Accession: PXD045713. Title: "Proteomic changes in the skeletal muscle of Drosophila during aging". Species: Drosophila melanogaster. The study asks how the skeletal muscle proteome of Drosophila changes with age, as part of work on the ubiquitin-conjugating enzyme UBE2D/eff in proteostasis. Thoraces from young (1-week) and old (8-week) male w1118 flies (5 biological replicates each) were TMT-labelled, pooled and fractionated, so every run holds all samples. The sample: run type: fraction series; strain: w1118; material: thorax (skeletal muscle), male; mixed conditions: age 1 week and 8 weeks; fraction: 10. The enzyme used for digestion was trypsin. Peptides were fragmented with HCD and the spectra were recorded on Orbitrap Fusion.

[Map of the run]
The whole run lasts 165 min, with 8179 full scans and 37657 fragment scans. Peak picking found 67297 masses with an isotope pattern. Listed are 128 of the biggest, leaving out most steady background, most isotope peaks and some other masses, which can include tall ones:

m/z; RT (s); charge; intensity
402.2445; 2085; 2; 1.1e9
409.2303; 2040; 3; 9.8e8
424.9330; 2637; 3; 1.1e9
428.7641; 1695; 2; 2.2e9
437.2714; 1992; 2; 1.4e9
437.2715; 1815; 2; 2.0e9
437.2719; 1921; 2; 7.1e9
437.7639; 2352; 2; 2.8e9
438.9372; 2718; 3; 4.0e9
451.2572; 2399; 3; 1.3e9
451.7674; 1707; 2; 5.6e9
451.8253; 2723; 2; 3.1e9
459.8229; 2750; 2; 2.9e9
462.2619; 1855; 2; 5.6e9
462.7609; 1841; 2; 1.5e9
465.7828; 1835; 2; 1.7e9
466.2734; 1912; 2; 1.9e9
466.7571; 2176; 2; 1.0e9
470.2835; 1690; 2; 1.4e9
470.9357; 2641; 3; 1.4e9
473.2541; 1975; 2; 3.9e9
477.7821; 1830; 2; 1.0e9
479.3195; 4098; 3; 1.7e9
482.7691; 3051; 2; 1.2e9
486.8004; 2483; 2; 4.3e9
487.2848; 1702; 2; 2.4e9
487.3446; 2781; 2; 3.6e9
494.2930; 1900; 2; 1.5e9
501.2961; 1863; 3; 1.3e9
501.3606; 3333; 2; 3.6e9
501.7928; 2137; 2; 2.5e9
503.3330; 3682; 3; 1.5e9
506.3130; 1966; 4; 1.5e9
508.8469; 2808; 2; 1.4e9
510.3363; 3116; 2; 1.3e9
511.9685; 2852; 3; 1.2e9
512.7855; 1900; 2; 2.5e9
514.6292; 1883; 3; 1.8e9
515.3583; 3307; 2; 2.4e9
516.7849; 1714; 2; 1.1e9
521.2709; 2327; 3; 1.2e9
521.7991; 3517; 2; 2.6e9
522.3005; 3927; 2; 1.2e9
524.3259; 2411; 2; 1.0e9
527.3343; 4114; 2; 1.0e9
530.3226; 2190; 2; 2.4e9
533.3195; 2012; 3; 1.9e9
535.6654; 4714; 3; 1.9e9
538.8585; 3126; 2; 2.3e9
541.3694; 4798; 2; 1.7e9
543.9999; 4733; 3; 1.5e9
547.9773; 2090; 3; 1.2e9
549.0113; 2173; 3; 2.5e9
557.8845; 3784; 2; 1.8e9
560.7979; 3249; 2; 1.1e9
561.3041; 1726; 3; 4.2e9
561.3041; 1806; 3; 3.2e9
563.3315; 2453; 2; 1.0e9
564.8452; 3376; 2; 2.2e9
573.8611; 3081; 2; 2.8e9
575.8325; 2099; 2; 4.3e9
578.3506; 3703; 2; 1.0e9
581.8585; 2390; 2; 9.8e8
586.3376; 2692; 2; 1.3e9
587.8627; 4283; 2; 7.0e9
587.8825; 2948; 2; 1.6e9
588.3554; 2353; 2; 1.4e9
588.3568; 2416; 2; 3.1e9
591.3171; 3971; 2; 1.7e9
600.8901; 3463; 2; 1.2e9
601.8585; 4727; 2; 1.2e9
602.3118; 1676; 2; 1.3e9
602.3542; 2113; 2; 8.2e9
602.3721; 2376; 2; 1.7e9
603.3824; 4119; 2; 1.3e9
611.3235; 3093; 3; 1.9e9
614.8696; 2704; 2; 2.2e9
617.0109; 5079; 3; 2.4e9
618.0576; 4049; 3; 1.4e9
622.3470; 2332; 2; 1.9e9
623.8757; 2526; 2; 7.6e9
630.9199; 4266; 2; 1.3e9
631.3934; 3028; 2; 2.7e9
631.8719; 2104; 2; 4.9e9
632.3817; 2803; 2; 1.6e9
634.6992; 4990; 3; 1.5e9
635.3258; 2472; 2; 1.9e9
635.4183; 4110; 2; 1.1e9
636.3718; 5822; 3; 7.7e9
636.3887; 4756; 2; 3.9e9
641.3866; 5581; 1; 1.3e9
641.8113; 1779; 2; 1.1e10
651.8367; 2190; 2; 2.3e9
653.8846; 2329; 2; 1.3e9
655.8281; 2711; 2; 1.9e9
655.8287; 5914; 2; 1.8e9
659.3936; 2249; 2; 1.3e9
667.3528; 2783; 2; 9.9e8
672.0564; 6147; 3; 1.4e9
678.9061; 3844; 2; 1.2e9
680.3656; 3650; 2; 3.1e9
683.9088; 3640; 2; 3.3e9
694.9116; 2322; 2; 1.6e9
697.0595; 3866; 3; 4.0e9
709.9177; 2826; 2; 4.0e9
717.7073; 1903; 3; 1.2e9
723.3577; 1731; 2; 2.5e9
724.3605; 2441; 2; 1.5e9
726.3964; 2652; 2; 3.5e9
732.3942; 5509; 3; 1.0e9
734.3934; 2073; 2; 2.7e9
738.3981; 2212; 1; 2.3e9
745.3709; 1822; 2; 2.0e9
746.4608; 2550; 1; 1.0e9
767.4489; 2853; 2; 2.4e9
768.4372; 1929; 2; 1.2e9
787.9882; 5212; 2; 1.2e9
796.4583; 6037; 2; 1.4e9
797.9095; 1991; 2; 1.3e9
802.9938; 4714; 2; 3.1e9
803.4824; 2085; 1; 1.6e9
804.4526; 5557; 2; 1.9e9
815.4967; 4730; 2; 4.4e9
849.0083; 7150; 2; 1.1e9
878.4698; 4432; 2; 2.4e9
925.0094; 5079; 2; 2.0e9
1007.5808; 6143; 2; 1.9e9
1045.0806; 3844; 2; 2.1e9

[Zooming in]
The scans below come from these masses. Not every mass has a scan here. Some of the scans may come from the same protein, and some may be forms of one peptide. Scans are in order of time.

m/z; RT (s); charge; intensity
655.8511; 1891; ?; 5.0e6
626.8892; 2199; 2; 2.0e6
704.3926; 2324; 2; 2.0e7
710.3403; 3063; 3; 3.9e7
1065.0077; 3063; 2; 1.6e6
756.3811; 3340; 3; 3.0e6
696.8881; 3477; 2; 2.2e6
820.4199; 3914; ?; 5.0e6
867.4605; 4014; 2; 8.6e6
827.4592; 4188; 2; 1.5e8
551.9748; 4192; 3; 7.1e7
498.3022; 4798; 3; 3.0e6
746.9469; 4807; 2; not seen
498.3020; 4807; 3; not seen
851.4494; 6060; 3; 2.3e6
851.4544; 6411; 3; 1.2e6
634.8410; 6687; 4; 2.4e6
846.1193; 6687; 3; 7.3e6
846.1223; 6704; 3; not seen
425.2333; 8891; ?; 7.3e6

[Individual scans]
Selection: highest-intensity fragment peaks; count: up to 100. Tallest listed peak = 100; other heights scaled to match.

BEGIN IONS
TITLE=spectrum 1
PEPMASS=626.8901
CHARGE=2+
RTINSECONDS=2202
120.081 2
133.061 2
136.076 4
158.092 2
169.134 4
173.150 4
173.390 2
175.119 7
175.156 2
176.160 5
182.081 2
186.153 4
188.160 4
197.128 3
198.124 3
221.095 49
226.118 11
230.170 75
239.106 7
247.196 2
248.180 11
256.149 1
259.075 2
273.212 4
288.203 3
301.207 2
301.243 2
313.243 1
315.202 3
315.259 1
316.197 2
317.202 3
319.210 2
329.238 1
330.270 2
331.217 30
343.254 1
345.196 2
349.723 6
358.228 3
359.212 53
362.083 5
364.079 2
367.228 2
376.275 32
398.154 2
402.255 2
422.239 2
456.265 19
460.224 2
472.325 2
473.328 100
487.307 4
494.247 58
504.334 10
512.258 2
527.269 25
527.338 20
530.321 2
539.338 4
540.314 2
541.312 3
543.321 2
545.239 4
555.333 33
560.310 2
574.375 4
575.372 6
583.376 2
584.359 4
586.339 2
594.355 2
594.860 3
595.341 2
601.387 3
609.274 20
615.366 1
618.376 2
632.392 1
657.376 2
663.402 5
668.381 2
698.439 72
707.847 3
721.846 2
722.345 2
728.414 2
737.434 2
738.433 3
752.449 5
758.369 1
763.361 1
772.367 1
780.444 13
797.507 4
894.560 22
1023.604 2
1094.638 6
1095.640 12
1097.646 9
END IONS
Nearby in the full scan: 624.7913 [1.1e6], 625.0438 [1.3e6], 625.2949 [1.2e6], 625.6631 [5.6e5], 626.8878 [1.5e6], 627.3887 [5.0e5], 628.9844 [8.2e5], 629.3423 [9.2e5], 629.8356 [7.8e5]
Peak assignments: 376.275 (y1); 473.328 (y2); 601.387 (y3); 698.439 (y4); 349.723 (y4++); 797.507 (y5); 894.560 (y6); 359.212 (b1); 456.265 (b2); 555.333 (b3); 780.444 (b5); 583.376 (y3-H2O); 584.359 (y3-NH3); 331.217 (a1); 527.338 (a3); 752.449 (a5); 618.376 (parent-NH3++); 169.134 (internal-PV-CO); 197.128 (internal-PV); 198.124 (internal-PQ-CO); 226.118 (internal-PQ); 422.239 (internal-PVPQ); 230.170 (whole tag)
Rank 1: [TMT6plex]-EPVPQPK[TMT6plex] - fairly high
Source protein: 1-phosphatidylinositol 4,5-bisphosphate phosphodiesterase gamma (sl, Q9VXH3)

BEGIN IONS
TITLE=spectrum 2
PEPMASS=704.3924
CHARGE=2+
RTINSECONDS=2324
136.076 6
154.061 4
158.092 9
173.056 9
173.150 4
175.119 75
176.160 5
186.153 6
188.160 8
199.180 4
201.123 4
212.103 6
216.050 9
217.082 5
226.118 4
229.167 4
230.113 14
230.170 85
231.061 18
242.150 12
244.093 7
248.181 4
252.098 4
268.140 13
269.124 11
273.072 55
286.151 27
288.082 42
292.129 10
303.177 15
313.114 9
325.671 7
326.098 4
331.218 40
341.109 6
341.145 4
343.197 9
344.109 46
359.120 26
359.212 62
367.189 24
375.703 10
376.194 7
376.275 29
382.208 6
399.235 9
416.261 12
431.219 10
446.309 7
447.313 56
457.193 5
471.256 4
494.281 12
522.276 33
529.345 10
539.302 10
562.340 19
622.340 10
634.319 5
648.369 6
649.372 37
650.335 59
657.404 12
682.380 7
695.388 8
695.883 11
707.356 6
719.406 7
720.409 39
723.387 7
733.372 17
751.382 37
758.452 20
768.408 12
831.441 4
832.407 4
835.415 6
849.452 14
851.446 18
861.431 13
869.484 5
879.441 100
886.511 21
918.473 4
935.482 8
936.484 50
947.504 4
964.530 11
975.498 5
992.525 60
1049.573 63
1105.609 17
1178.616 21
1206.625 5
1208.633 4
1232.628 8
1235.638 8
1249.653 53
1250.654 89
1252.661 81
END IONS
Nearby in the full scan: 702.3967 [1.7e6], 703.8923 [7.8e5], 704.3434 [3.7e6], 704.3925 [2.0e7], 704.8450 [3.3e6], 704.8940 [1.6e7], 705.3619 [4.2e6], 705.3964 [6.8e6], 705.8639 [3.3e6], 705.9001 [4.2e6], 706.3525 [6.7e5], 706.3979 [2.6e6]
Peak assignments: 175.119 (y1); 303.177 (y2); 416.261 (y3); 529.345 (y4); 657.404 (y5); 758.452 (y6); 886.511 (y7); 1049.573 (y8); 359.212 (b1); 522.276 (b2); 650.335 (b3); 751.382 (b4); 879.441 (b5); 992.525 (b6); 1105.609 (b7); 158.092 (y1-NH3); 286.151 (y2-NH3); 399.235 (y3-NH3); 869.484 (y7-NH3); 733.372 (b4-H2O); 861.431 (b5-H2O); 975.498 (b6-NH3); 331.218 (a1); 494.281 (a2); 622.340 (a3); 723.387 (a4); 851.446 (a5); 964.530 (a6); 695.388 (parent-H2O++); 695.883 (parent-NH3++); 343.197 (internal-TQL); 471.256 (internal-QTQL); 136.076 (immonium Y); 230.170 (whole tag)
Rank 1: [TMT6plex]-EYQTQLIQR - high
Source protein: Dynein heavy chain, cytoplasmic (Dhc64C, P37276)

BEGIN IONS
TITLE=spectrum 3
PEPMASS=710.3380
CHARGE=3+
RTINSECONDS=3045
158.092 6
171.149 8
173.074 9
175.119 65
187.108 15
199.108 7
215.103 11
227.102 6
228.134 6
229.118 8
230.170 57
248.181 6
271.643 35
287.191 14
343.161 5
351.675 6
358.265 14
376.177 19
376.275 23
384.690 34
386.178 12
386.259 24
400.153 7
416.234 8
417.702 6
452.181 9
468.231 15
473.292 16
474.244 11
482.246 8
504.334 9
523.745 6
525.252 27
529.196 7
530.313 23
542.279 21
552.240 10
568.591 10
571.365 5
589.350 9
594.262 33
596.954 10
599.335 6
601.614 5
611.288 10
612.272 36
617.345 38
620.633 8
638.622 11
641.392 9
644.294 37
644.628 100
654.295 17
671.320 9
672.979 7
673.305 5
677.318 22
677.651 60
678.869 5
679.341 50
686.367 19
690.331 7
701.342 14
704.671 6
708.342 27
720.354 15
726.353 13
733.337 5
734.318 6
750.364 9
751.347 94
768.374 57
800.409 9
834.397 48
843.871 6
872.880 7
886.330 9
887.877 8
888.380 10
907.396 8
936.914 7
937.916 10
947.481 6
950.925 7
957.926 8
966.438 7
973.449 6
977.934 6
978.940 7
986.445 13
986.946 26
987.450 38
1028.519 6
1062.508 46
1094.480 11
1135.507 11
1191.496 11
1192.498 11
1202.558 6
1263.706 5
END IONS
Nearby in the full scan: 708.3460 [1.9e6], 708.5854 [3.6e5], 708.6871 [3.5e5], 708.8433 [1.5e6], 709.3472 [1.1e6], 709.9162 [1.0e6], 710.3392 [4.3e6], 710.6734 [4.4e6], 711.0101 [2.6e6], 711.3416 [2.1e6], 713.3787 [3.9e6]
Peak assignments: 175.119 (y1); 287.191 (b1); 386.259 (b2); 473.292 (b3); 530.313 (b4); 617.345 (b5); 720.354 (b6); 834.397 (b7); 947.481 (b8); 1062.508 (b9); 158.092 (y1-NH3); 525.252 (y10-H2O++); 599.335 (b5-H2O); 358.265 (a2); 589.350 (a5); 704.671 (parent-NH3+++); 343.161 (internal-NID); 230.170 (whole tag)
Rank 1: [+229.1629]-GVSGSCNIDVVCPEGNGHR - fairly high
Source protein: Lysyl endopeptidase (Q7M135, Lysobacter enzymogenes), a common contaminant

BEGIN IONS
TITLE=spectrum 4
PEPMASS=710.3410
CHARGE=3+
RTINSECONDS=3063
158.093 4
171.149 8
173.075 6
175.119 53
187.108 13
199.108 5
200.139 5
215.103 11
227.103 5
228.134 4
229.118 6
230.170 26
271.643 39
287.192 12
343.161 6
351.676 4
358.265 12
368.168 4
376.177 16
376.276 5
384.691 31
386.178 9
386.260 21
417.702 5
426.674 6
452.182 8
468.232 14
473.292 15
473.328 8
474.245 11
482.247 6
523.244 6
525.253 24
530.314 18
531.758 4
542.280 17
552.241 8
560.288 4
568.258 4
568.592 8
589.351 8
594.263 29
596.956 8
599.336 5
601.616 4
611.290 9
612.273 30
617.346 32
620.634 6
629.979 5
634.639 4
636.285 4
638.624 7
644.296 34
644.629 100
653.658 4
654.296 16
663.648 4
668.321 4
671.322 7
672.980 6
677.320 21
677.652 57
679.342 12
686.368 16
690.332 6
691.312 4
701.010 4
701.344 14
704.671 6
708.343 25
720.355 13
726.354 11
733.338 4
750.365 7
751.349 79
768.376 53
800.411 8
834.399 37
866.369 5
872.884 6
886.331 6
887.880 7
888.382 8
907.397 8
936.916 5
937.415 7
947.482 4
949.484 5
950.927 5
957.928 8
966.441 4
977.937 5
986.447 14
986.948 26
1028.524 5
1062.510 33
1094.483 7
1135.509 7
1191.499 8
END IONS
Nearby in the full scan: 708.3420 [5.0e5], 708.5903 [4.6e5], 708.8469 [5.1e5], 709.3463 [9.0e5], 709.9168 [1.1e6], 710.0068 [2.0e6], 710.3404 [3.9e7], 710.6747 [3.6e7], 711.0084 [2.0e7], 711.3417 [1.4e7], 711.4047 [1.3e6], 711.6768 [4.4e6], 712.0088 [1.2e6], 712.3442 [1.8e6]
Same precursor as scan 3 and at about the same time. Shared peaks include scan 3's b3, b4, b5, b6, b7, b8, b9 and y1.
Peak assignments: 175.119 (y1); 287.192 (b1); 386.260 (b2); 473.292 (b3); 530.314 (b4); 617.346 (b5); 720.355 (b6); 834.399 (b7); 947.482 (b8); 1062.510 (b9); 158.093 (y1-NH3); 426.674 (y8-NH3++); 525.253 (y10-H2O++); 599.336 (b5-H2O); 358.265 (a2); 589.351 (a5); 704.671 (parent-NH3+++); 343.161 (internal-NID); 230.170 (whole tag)
Rank 1: [+229.1629]-GVSGSCNIDVVCPEGNGHR - fairly high
Source protein: Lysyl endopeptidase (Q7M135, Lysobacter enzymogenes), a common contaminant

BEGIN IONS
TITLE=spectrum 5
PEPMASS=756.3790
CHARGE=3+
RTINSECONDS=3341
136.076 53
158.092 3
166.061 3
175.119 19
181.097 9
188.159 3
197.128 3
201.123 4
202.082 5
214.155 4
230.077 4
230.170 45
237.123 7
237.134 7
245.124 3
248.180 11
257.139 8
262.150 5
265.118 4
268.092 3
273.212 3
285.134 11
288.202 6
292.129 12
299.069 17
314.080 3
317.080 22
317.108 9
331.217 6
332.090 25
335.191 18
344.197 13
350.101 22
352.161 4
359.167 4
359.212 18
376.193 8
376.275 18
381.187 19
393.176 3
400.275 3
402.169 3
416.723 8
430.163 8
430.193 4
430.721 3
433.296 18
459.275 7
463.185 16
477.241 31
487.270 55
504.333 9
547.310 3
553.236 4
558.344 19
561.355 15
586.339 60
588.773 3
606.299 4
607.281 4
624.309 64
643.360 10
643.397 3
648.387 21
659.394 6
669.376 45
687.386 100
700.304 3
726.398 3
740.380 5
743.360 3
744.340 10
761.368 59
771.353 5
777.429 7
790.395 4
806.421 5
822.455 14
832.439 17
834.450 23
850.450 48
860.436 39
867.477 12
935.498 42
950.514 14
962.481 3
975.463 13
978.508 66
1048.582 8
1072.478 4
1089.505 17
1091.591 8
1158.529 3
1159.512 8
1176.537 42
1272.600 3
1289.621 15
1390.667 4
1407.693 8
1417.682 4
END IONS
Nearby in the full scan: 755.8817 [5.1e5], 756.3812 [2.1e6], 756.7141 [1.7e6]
Peak assignments: 175.119 (y1); 262.150 (y2); 376.193 (y3); 477.241 (y4); 624.309 (y5); 761.368 (y6); 381.187 (y6++); 860.436 (y7); 430.721 (y7++); 975.463 (y8); 1089.505 (y9); 1176.537 (y10); 588.773 (y10++); 1289.621 (y11); 1417.682 (y12); 359.212 (b1); 487.270 (b2); 586.339 (b3); 687.386 (b4); 850.450 (b5); 978.508 (b6); 1091.591 (b7); 1407.693 (b10); 158.092 (y1-NH3); 245.124 (y2-NH3); 359.167 (y3-NH3); 606.299 (y5-H2O); 607.281 (y5-NH3); 743.360 (y6-H2O); 744.340 (y6-NH3); 1072.478 (y9-NH3); 1158.529 (y10-H2O); 1159.512 (y10-NH3); 1272.600 (y11-NH3); 669.376 (b4-H2O); 832.439 (b5-H2O); 1390.667 (b10-NH3); 331.217 (a1); 459.275 (a2); 558.344 (a3); 659.394 (a4); 822.455 (a5); 950.514 (a6); 201.123 (internal-VT); 202.082 (internal-SN); 230.077 (internal-ND); 237.123 (internal-TY-CO); 237.134 (internal-VH); 257.139 (internal-HF-CO); 265.118 (internal-TY); 285.134 (internal-HF); 292.129 (internal-YQ); 317.108 (internal-SND); 352.161 (internal-DVH); 393.176 (internal-TYQ); 430.193 (internal-ISND); 136.076 (immonium Y); 230.170 (whole tag)
Rank 1: [TMT6plex]-EQVTYQISNDVHFTNSR - high
Source protein: Dynein heavy chain, cytoplasmic (Dhc64C, P37276)

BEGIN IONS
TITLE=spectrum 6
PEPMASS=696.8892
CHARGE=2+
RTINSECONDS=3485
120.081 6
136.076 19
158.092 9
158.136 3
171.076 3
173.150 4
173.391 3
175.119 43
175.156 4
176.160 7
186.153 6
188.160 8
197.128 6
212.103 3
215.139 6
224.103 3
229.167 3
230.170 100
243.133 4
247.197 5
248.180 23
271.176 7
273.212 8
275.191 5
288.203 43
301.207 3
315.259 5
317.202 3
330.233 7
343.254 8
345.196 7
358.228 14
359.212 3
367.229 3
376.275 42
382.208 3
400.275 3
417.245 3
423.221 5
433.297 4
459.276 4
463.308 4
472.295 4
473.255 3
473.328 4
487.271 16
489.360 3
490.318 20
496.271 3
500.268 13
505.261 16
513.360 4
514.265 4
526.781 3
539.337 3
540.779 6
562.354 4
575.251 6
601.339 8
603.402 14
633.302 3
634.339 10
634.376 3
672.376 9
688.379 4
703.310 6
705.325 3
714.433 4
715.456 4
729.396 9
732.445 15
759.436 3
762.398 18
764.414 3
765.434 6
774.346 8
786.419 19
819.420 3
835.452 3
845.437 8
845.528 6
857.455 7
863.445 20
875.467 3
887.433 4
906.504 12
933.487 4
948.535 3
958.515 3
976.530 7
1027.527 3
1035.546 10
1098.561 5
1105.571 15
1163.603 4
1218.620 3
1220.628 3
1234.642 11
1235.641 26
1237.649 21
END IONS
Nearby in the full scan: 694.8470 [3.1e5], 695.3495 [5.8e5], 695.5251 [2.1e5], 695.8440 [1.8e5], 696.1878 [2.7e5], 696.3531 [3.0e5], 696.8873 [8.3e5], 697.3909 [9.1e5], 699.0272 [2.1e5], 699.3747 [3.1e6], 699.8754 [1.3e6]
Peak assignments: 175.119 (y1); 288.203 (y2); 417.245 (y3); 759.436 (y6); 906.504 (y7); 1035.546 (y8); 358.228 (b1); 487.271 (b2); 634.339 (b3); 762.398 (b4); 863.445 (b5); 976.530 (b6); 1105.571 (b7); 158.092 (y1-NH3); 271.176 (y2-NH3); 845.437 (b5-H2O); 958.515 (b6-H2O); 330.233 (a1); 459.276 (a2); 835.452 (a5); 948.535 (a6); 688.379 (parent-NH3++); 120.081 (immonium F); 230.170 (whole tag)
Rank 1: [TMT6plex]-QEFQTIEIR - high
Source protein: Yuri gagarin, isoform B (yuri, Q9V435)

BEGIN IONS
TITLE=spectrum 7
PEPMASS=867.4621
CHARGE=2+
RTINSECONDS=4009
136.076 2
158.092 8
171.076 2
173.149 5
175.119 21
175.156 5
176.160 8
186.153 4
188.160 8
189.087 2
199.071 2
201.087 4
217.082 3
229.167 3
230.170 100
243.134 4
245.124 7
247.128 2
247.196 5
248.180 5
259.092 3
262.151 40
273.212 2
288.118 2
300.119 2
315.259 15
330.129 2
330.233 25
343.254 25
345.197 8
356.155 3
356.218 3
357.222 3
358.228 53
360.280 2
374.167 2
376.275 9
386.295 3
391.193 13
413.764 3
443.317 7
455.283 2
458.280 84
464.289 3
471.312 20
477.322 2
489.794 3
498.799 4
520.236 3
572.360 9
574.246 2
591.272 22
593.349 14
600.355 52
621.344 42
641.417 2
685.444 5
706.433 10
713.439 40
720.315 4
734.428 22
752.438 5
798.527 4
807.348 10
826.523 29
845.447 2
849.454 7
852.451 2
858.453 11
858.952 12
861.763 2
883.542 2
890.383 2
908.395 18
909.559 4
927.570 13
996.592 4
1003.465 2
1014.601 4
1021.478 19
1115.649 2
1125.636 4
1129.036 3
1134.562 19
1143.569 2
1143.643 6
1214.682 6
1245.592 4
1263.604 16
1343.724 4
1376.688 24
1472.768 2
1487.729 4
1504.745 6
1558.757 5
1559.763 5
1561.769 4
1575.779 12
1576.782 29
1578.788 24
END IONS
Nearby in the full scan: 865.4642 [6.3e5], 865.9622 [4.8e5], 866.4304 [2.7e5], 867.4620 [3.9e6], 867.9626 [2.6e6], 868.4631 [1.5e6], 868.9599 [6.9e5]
Peak assignments: 175.119 (y1); 262.151 (y2); 391.193 (y3); 520.236 (y4); 591.272 (y5); 720.315 (y6); 807.348 (y7); 908.395 (y8); 1021.478 (y9); 1134.562 (y10); 1263.604 (y11); 1376.688 (y12); 358.228 (b1); 471.312 (b2); 600.355 (b3); 713.439 (b4); 826.523 (b5); 927.570 (b6); 1014.601 (b7); 1143.643 (b8); 1214.682 (b9); 1343.724 (b10); 1472.768 (b11); 158.092 (y1-NH3); 245.124 (y2-NH3); 374.167 (y3-NH3); 574.246 (y5-NH3); 890.383 (y8-H2O); 1003.465 (y9-H2O); 1245.592 (y11-H2O); 909.559 (b6-H2O); 996.592 (b7-H2O); 1125.636 (b8-H2O); 330.233 (a1); 443.317 (a2); 572.360 (a3); 685.444 (a4); 798.527 (a5); 1115.649 (a8); 858.453 (parent-H2O++); 858.952 (parent-NH3++); 171.076 (internal-TS-H2O); 189.087 (internal-TS); 199.071 (internal-SE-H2O); 201.087 (internal-EA); 217.082 (internal-SE); 243.134 (internal-LE); 259.092 (internal-EE); 288.118 (internal-SEA); 330.129 (internal-EAE); 356.218 (internal-LEL); 230.170 (whole tag)
Rank 1: [TMT6plex]-QLELLTSEAEESR - high
Source protein: Protein lava lamp (lva, Q8MSS1)

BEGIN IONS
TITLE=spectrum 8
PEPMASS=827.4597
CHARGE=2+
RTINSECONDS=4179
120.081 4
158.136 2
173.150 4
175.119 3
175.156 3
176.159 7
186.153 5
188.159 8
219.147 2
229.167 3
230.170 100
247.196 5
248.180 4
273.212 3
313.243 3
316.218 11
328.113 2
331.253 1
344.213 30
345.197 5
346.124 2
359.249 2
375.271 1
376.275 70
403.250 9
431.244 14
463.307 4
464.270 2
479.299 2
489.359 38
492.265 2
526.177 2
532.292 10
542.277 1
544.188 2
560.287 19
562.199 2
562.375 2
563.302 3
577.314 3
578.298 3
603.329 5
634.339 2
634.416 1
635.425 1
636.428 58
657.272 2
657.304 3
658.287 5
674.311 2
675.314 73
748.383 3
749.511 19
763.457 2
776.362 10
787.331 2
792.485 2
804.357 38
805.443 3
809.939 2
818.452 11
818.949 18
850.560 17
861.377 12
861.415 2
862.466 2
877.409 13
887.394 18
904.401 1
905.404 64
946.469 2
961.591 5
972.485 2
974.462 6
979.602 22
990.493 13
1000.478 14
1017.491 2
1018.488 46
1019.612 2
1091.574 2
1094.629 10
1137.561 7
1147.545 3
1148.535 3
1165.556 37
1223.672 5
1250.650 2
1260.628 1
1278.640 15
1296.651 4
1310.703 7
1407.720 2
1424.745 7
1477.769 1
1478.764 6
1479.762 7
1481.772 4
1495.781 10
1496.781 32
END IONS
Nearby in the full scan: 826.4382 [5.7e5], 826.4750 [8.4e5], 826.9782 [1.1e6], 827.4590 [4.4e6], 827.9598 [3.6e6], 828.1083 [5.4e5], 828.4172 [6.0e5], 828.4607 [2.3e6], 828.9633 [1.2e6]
Peak assignments: 376.275 (y1); 489.359 (y2); 636.428 (y3); 749.511 (y4); 850.560 (y5); 979.602 (y6); 1094.629 (y7); 1223.672 (y8); 1310.703 (y9); 344.213 (b1); 431.244 (b2); 560.287 (b3); 675.314 (b4); 804.357 (b5); 905.404 (b6); 1018.488 (b7); 1165.556 (b8); 1278.640 (b9); 359.249 (y1-NH3); 961.591 (y6-H2O); 603.329 (y8-H2O++); 542.277 (b3-H2O); 657.304 (b4-H2O); 658.287 (b4-NH3); 787.331 (b5-NH3); 887.394 (b6-H2O); 1000.478 (b7-H2O); 1147.545 (b8-H2O); 1148.535 (b8-NH3); 1260.628 (b9-H2O); 316.218 (a1); 403.250 (a2); 532.292 (a3); 776.362 (a5); 877.409 (a6); 990.493 (a7); 1137.561 (a8); 1250.650 (a9); 818.452 (parent-H2O++); 818.949 (parent-NH3++); 328.113 (internal-DET-H2O); 346.124 (internal-DET); 120.081 (immonium F); 230.170 (whole tag)
Rank 1: [TMT6plex]-NSEDETIFLK[TMT6plex] - high
Source protein: GEO11412p1 (Dmel\CG15201, Q9VZ24)
Probably co-isolated: [TMT6plex]-DFAAGGISAAVSK[TMT6plex] (2+, m/z 826.47): 463.307 (y2); 492.265 (b2); 562.375 (y3); 563.302 (b3); 634.339 (b4); 748.383 (b6)

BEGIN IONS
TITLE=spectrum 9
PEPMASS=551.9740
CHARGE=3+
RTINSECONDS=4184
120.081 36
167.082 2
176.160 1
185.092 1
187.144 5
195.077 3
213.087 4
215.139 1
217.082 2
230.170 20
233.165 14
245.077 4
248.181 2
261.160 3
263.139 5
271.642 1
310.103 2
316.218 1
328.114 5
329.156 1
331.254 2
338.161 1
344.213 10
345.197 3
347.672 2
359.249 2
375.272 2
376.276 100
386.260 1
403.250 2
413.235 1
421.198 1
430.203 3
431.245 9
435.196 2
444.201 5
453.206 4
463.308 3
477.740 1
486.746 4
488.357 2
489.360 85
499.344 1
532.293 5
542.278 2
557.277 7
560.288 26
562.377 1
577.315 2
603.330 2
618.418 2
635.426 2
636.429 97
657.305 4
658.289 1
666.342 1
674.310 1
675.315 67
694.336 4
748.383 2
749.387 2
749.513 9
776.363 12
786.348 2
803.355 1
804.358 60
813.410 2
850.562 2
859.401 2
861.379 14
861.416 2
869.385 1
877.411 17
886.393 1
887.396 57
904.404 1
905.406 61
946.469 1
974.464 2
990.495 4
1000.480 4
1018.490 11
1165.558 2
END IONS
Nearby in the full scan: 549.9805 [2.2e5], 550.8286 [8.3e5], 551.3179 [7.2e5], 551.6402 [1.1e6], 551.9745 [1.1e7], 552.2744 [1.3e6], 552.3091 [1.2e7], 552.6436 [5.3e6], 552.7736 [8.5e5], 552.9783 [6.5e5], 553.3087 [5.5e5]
The same neutral mass as scan 8, at another charge and at about the same time. Recurring here: scan 8's b6, b7, b8, y1, y2, y3, y4 and y5.
Peak assignments: 376.276 (y1); 489.360 (y2); 636.429 (y3); 749.513 (y4); 850.562 (y5); 344.213 (b1); 431.245 (b2); 560.288 (b3); 675.315 (b4); 804.358 (b5); 905.406 (b6); 1018.490 (b7); 1165.558 (b8); 359.249 (y1-NH3); 618.418 (y3-H2O); 603.330 (y8-H2O++); 413.235 (b2-H2O); 542.278 (b3-H2O); 657.305 (b4-H2O); 658.289 (b4-NH3); 786.348 (b5-H2O); 887.396 (b6-H2O); 1000.480 (b7-H2O); 316.218 (a1); 403.250 (a2); 532.293 (a3); 776.363 (a5); 877.411 (a6); 990.495 (a7); 187.144 (internal-TI-CO); 215.139 (internal-TI); 217.082 (internal-SE); 233.165 (internal-IF-CO); 245.077 (internal-ED); 261.160 (internal-IF); 120.081 (immonium F); 230.170 (whole tag)
Rank 1: [TMT6plex]-NSEDETIFLK[TMT6plex] - high
Source protein: GEO11412p1 (Dmel\CG15201, Q9VZ24)

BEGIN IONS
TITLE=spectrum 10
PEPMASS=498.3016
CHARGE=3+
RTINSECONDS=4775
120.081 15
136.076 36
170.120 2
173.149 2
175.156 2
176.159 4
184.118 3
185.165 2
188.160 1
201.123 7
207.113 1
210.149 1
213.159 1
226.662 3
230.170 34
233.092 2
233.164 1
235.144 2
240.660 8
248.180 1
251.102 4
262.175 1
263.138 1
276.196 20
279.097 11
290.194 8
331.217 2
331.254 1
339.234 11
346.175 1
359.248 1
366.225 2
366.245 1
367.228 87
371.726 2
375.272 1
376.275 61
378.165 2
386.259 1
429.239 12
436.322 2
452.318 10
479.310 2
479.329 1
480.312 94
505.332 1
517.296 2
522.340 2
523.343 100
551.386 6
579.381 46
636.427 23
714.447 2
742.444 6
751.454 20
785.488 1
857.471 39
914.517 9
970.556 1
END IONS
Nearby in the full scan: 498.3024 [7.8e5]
Peak assignments: 376.275 (y1); 523.343 (y2); 262.175 (y2++); 636.427 (y3); 751.454 (y4); 914.517 (y5); 367.228 (b1); 184.118 (b1++); 480.312 (b2); 240.660 (b2++); 579.381 (b3); 290.194 (b3++); 742.444 (b4); 371.726 (b4++); 857.471 (b5); 429.239 (b5++); 970.556 (b6); 359.248 (y1-NH3); 505.332 (y2-H2O); 339.234 (a1); 452.318 (a2); 551.386 (a3); 714.447 (a4); 185.165 (internal-LV-CO); 213.159 (internal-LV); 235.144 (internal-VY-CO); 251.102 (internal-YD-CO); 263.138 (internal-VY); 279.097 (internal-YD); 378.165 (internal-VYD); 120.081 (immonium F); 136.076 (immonium Y); 230.170 (whole tag)
Rank 1: [TMT6plex]-HLVYDIFK[TMT6plex] - high
Source protein: LD42035p (Dmel\CG5126, Q9VPY7)

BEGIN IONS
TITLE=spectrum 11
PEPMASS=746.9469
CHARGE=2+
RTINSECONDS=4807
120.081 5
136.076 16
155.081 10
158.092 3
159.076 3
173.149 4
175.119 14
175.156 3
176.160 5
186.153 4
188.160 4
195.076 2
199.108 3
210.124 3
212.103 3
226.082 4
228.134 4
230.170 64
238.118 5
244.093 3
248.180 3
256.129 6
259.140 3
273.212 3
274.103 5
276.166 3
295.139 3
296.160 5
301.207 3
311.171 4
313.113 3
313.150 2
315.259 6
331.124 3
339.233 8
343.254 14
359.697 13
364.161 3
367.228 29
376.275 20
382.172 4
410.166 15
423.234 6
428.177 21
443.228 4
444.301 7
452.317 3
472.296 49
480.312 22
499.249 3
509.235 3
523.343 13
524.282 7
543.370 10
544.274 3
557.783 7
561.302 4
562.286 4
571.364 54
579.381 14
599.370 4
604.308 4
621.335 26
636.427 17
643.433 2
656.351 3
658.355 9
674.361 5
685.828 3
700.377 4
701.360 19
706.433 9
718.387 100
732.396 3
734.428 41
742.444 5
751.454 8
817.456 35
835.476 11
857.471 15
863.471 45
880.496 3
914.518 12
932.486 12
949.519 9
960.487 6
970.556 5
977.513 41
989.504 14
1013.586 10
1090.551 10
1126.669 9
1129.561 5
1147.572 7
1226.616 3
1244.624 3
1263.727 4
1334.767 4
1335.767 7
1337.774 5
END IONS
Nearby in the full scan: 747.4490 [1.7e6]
The same neutral mass as scan 10, in a different charge state. The peaks in common include that scan's b4, b5, b6, y1, y2, y3, y4 and y5.
Peak assignments: 376.275 (y1); 523.343 (y2); 636.427 (y3); 751.454 (y4); 914.518 (y5); 1013.586 (y6); 1126.669 (y7); 367.228 (b1); 480.312 (b2); 579.381 (b3); 742.444 (b4); 857.471 (b5); 970.556 (b6); 734.428 (y4-NH3); 339.233 (a1); 452.317 (a2); 120.081 (immonium F); 136.076 (immonium Y); 230.170 (whole tag)
Rank 1: [TMT6plex]-HLVYDIFK[TMT6plex] - high
Source protein: LD42035p (Dmel\CG5126, Q9VPY7)

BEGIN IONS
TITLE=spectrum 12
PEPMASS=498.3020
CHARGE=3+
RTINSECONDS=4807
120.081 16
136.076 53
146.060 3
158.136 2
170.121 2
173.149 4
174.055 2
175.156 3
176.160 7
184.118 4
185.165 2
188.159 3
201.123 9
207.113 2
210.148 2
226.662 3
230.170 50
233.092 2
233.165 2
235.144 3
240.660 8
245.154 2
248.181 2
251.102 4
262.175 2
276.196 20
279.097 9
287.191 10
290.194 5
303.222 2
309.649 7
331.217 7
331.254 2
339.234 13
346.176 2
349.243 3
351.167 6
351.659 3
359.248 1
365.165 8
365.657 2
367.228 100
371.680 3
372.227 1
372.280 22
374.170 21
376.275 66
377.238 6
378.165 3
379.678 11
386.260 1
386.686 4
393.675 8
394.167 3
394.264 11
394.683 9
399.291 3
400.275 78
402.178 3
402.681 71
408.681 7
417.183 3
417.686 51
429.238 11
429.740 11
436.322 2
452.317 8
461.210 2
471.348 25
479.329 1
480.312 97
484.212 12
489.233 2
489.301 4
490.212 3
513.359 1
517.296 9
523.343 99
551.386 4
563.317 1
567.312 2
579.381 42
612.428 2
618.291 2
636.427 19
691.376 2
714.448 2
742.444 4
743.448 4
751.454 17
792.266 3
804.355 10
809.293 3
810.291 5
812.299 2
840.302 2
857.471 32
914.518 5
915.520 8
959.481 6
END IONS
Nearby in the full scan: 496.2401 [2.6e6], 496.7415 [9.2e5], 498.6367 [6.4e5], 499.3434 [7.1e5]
Same precursor as scan 10. Recurring here: scan 10's b5, b5++, y1, y2, y2++, y3, y4 and y5.
Peak assignments: 376.275 (y1); 523.343 (y2); 262.175 (y2++); 636.427 (y3); 751.454 (y4); 914.518 (y5); 367.228 (b1); 184.118 (b1++); 480.312 (b2); 240.660 (b2++); 579.381 (b3); 290.194 (b3++); 742.444 (b4); 857.471 (b5); 429.238 (b5++); 359.248 (y1-NH3); 339.234 (a1); 452.317 (a2); 551.386 (a3); 714.448 (a4); 251.102 (internal-YD-CO); 279.097 (internal-YD); 378.165 (internal-VYD); 120.081 (immonium F); 136.076 (immonium Y); 230.170 (whole tag); 429.740 (b5++ M+1)
Rank 1: [TMT6plex]-HLVYDIFK[TMT6plex] - high
Source protein: LD42035p (Dmel\CG5126, Q9VPY7)

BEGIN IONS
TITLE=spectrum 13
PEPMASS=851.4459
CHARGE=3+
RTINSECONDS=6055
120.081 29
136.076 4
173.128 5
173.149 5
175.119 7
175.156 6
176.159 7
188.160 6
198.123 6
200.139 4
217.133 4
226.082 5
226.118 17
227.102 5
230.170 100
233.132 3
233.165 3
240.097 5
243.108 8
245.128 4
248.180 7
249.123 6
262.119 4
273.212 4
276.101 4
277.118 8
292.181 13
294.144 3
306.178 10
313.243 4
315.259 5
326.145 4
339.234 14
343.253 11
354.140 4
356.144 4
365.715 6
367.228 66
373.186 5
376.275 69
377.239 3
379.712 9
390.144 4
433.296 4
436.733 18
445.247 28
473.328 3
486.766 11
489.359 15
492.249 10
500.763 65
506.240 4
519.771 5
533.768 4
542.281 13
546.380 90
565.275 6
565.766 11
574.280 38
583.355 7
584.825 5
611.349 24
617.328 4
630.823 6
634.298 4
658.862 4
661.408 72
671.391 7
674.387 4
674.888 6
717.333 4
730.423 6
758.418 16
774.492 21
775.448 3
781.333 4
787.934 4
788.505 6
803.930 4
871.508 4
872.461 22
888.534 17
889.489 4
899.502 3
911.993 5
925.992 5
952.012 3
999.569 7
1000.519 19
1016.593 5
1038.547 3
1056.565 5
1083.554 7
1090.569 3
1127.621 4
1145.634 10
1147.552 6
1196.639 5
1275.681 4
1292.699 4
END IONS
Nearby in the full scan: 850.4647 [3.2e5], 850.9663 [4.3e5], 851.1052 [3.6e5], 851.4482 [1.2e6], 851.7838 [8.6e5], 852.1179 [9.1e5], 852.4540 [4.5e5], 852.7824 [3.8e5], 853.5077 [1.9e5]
Peak assignments: 376.275 (y1); 489.359 (y2); 546.380 (y3); 661.408 (y4); 774.492 (y5); 888.534 (y6); 1016.593 (y7); 1145.634 (y8); 1292.699 (y9); 367.228 (b1); 611.349 (b3); 306.178 (b3++); 758.418 (b4); 379.712 (b4++); 872.461 (b5); 436.733 (b5++); 1000.519 (b6); 500.763 (b6++); 1147.552 (b7); 574.280 (b7++); 630.823 (b8++); 871.508 (y6-NH3); 999.569 (y7-NH3); 1127.621 (y8-H2O); 1275.681 (y9-NH3); 492.249 (b6-NH3++); 1083.554 (b7-CH4SO); 565.275 (b7-H2O++); 565.766 (b7-NH3++); 1196.639 (b8-CH4SO); 339.234 (a1); 583.355 (a3); 730.423 (a4); 217.133 (internal-PF-CO); 243.108 (internal-NQ); 245.128 (internal-PF); 249.123 (internal-FE-CO); 262.119 (internal-FN); 276.101 (internal-QM[Oxidation]); 277.118 (internal-FE); 390.144 (internal-NQM[Oxidation]); 506.240 (internal-PFFN); 634.298 (internal-PFFNQ); 781.333 (internal-PFFNQM[Oxidation]); 120.081 (immonium F); 230.170 (whole tag)
Rank 1: [TMT6plex]-HPFFNQM[Oxidation]LFEQNIDGLK[TMT6plex] - fairly high
Source protein: phosphorylase kinase (PhKgamma, Q961E7)

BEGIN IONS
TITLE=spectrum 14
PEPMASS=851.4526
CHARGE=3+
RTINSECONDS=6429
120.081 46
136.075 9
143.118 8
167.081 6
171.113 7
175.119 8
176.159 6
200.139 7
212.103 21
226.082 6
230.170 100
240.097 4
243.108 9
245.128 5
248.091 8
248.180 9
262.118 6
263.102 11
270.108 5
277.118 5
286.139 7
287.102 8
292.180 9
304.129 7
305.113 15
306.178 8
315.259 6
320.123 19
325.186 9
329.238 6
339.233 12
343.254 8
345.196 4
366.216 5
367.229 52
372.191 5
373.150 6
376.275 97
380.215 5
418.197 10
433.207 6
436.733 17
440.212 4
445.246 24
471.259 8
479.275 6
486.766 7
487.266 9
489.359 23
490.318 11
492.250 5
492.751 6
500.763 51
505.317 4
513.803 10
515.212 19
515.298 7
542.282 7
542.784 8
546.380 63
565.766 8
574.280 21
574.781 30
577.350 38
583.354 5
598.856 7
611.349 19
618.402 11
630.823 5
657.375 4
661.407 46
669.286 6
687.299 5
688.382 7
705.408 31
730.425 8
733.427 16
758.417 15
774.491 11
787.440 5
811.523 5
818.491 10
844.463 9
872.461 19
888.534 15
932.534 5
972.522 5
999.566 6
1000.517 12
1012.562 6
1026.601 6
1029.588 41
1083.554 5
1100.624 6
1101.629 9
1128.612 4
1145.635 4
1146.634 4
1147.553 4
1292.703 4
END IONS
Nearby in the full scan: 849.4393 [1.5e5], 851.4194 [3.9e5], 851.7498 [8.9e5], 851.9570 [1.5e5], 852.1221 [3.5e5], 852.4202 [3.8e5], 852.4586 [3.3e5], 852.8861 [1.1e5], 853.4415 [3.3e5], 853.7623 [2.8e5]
The same precursor as scan 13, but 6 min later. The peaks in common include scan 13's y1, y2, y3, y4, y5, y6, y8 and y9.
Peak assignments: 376.275 (y1); 489.359 (y2); 546.380 (y3); 661.407 (y4); 774.491 (y5); 888.534 (y6); 1145.635 (y8); 1292.703 (y9); 367.229 (b1); 611.349 (b3); 306.178 (b3++); 758.417 (b4); 872.461 (b5); 436.733 (b5++); 1000.517 (b6); 500.763 (b6++); 1147.553 (b7); 574.280 (b7++); 630.823 (b8++); 999.566 (y7-NH3); 1128.612 (y8-NH3); 492.250 (b6-NH3++); 1083.554 (b7-CH4SO); 565.766 (b7-NH3++); 339.233 (a1); 583.354 (a3); 730.425 (a4); 844.463 (a5); 972.522 (a6); 143.118 (internal-GL-CO); 171.113 (internal-GL); 243.108 (internal-NQ); 245.128 (internal-PF); 262.118 (internal-FN); 277.118 (internal-FE); 286.139 (internal-IDG); 120.081 (immonium F); 230.170 (whole tag); 1146.634 (y8 M+1)
Rank 1: [TMT6plex]-HPFFNQM[Oxidation]LFEQNIDGLK[TMT6plex] - high
Source protein: phosphorylase kinase (PhKgamma, Q961E7)

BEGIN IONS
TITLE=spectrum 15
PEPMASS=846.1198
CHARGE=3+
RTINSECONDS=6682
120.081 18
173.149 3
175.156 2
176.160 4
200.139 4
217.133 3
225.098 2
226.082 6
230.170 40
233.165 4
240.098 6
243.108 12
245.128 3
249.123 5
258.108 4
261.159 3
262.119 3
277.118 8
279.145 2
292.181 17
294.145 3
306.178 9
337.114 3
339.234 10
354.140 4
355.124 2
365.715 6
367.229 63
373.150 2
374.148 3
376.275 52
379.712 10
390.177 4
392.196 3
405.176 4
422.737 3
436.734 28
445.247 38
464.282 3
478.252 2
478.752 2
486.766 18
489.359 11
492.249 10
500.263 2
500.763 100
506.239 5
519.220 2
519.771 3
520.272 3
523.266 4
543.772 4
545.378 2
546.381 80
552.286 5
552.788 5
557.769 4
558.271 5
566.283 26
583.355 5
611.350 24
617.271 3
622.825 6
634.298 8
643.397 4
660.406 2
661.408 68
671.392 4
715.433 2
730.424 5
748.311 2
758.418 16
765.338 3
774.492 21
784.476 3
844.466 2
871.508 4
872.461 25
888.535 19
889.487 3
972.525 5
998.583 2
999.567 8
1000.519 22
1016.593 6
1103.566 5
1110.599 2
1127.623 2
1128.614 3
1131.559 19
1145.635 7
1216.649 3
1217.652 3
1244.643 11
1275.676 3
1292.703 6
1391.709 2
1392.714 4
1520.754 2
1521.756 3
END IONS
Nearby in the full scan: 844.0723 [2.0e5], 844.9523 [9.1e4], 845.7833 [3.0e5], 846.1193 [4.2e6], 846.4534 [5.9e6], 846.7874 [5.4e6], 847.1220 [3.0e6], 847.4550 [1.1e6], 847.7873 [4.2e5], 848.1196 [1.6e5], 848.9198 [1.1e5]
Compared with scan 13, the neutral mass is about 15.98 Da lighter. Shared peaks include scan 13's y2, y3, y4, y5, y6, y7, y8 and y9. Moved by the same mass, divided by the ion's charge: that scan's b7 to 1131.559, b7++ to 566.283, b8++ to 622.825.
Peak assignments: 376.275 (y1); 489.359 (y2); 546.381 (y3); 661.408 (y4); 774.492 (y5); 888.535 (y6); 1016.593 (y7); 1145.635 (y8); 1292.703 (y9); 367.229 (b1); 464.282 (b2); 611.350 (b3); 306.178 (b3++); 758.418 (b4); 379.712 (b4++); 872.461 (b5); 436.734 (b5++); 1000.519 (b6); 500.763 (b6++); 1131.559 (b7); 566.283 (b7++); 1244.643 (b8); 622.825 (b8++); 1391.709 (b9); 1520.754 (b10); 643.397 (y4-H2O); 871.508 (y6-NH3); 998.583 (y7-H2O); 999.567 (y7-NH3); 1127.623 (y8-H2O); 1128.614 (y8-NH3); 1275.676 (y9-NH3); 492.249 (b6-NH3++); 557.769 (b7-NH3++); 339.234 (a1); 583.355 (a3); 730.424 (a4); 844.466 (a5); 972.525 (a6); 1103.566 (a7); 1216.649 (a8); 217.133 (internal-PF-CO); 233.165 (internal-LF-CO); 240.098 (internal-EQ-H2O); 243.108 (internal-NQ); 245.128 (internal-PF); 249.123 (internal-FE-CO); 258.108 (internal-EQ); 261.159 (internal-LF); 262.119 (internal-FN); 277.118 (internal-FE); 374.148 (internal-NQM); 390.177 (internal-FNQ); 392.196 (internal-PFF); 405.176 (internal-FEQ); 506.239 (internal-PFFN); 519.220 (internal-FEQN); 634.298 (internal-PFFNQ); 765.338 (internal-PFFNQM); 120.081 (immonium F); 230.170 (whole tag); 558.271 (b7-NH3++ M+1); 1217.652 (a8 M+1); 1521.756 (b10 M+1)
Rank 1: [TMT6plex]-HPFFNQMLFEQNIDGLK[TMT6plex] - high
Source protein: phosphorylase kinase (PhKgamma, Q961E7)

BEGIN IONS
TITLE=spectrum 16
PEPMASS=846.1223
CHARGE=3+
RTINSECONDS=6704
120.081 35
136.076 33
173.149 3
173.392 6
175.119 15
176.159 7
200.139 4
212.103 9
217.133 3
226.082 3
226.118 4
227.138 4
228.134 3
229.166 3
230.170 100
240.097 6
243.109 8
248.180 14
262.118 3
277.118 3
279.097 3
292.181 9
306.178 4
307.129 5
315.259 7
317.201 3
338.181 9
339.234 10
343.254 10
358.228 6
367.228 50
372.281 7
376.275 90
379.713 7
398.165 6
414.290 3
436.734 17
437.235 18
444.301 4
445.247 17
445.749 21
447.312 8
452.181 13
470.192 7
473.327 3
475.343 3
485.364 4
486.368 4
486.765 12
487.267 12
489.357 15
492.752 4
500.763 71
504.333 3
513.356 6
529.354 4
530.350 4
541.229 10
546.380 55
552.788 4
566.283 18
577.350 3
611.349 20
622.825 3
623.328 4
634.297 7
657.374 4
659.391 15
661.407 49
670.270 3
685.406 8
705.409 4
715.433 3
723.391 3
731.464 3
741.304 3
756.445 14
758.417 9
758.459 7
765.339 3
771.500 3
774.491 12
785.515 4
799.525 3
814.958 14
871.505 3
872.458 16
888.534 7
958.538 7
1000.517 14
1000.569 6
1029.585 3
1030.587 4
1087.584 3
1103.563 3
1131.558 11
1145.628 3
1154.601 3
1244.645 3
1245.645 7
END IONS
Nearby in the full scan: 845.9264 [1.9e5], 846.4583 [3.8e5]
The same precursor as scan 15 and at about the same time. Recurring here: scan 15's b8++, y1, y2, y3, y4, y5, y6 and y8.
Peak assignments: 376.275 (y1); 489.357 (y2); 546.380 (y3); 661.407 (y4); 774.491 (y5); 888.534 (y6); 1145.628 (y8); 367.228 (b1); 611.349 (b3); 306.178 (b3++); 758.417 (b4); 379.713 (b4++); 872.458 (b5); 436.734 (b5++); 1000.517 (b6); 500.763 (b6++); 1131.558 (b7); 566.283 (b7++); 1244.645 (b8); 622.825 (b8++); 529.354 (y3-NH3); 871.505 (y6-NH3); 339.234 (a1); 1103.563 (a7); 200.139 (internal-NI-CO); 228.134 (internal-NI); 243.109 (internal-NQ); 262.118 (internal-FN); 277.118 (internal-FE); 634.297 (internal-PFFNQ); 765.339 (internal-PFFNQM); 120.081 (immonium F); 230.170 (whole tag); 437.235 (b5++ M+1); 623.328 (b8++ M+1)
Rank 1: [TMT6plex]-HPFFNQMLFEQNIDGLK[TMT6plex] - high
Source protein: phosphorylase kinase (PhKgamma, Q961E7)

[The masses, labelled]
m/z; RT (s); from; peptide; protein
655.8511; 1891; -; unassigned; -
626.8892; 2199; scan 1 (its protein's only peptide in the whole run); [TMT6plex]-EPVPQPK[TMT6plex]; 1-phosphatidylinositol 4,5-bisphosphate phosphodiesterase gamma (Q9VXH3) (rests on one peptide)
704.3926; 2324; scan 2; [TMT6plex]-EYQTQLIQR; Dhc64C
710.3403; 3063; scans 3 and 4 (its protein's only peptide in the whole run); [+229.1629]-GVSGSCNIDVVCPEGNGHR; Lysyl endopeptidase (Q7M135) of Lysobacter enzymogenes, a contaminant (rests on one peptide)
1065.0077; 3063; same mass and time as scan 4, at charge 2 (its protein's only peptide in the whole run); [+229.1629]-GVSGSCNIDVVCPEGNGHR; Lysyl endopeptidase (Q7M135) of Lysobacter enzymogenes, a contaminant (rests on one peptide)
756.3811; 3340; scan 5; [TMT6plex]-EQVTYQISNDVHFTNSR; Dhc64C
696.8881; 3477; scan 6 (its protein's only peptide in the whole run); [TMT6plex]-QEFQTIEIR; yuri (rests on one peptide)
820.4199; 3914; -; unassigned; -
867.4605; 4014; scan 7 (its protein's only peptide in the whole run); [TMT6plex]-QLELLTSEAEESR; lva (rests on one peptide)
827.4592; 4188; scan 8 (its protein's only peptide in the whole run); [TMT6plex]-NSEDETIFLK[TMT6plex]; GEO11412p1 (Q9VZ24) (rests on one peptide)
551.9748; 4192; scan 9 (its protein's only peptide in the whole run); [TMT6plex]-NSEDETIFLK[TMT6plex]; GEO11412p1 (Q9VZ24) (rests on one peptide)
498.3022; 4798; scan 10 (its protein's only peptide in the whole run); [TMT6plex]-HLVYDIFK[TMT6plex]; LD42035p (Q9VPY7) (rests on one peptide)
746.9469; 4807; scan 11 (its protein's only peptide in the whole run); [TMT6plex]-HLVYDIFK[TMT6plex]; LD42035p (Q9VPY7) (rests on one peptide)
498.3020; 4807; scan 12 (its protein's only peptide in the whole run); [TMT6plex]-HLVYDIFK[TMT6plex]; LD42035p (Q9VPY7) (rests on one peptide)
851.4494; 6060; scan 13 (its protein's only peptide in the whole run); [TMT6plex]-HPFFNQM[Oxidation]LFEQNIDGLK[TMT6plex]; PhKgamma (rests on one peptide)
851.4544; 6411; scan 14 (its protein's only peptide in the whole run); [TMT6plex]-HPFFNQM[Oxidation]LFEQNIDGLK[TMT6plex]; PhKgamma (rests on one peptide)
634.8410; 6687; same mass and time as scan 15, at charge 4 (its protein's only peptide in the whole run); [TMT6plex]-HPFFNQMLFEQNIDGLK[TMT6plex]; PhKgamma (rests on one peptide)
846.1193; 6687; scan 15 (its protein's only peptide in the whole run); [TMT6plex]-HPFFNQMLFEQNIDGLK[TMT6plex]; PhKgamma (rests on one peptide)
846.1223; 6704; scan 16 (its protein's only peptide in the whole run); [TMT6plex]-HPFFNQMLFEQNIDGLK[TMT6plex]; PhKgamma (rests on one peptide)
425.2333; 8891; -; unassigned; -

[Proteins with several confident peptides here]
- Scans 2 and 5: 2 peptides of Dynein heavy chain, cytoplasmic (Dhc64C, P37276). These scans cover residues 96-112 and 597-605 of its 4639 residues.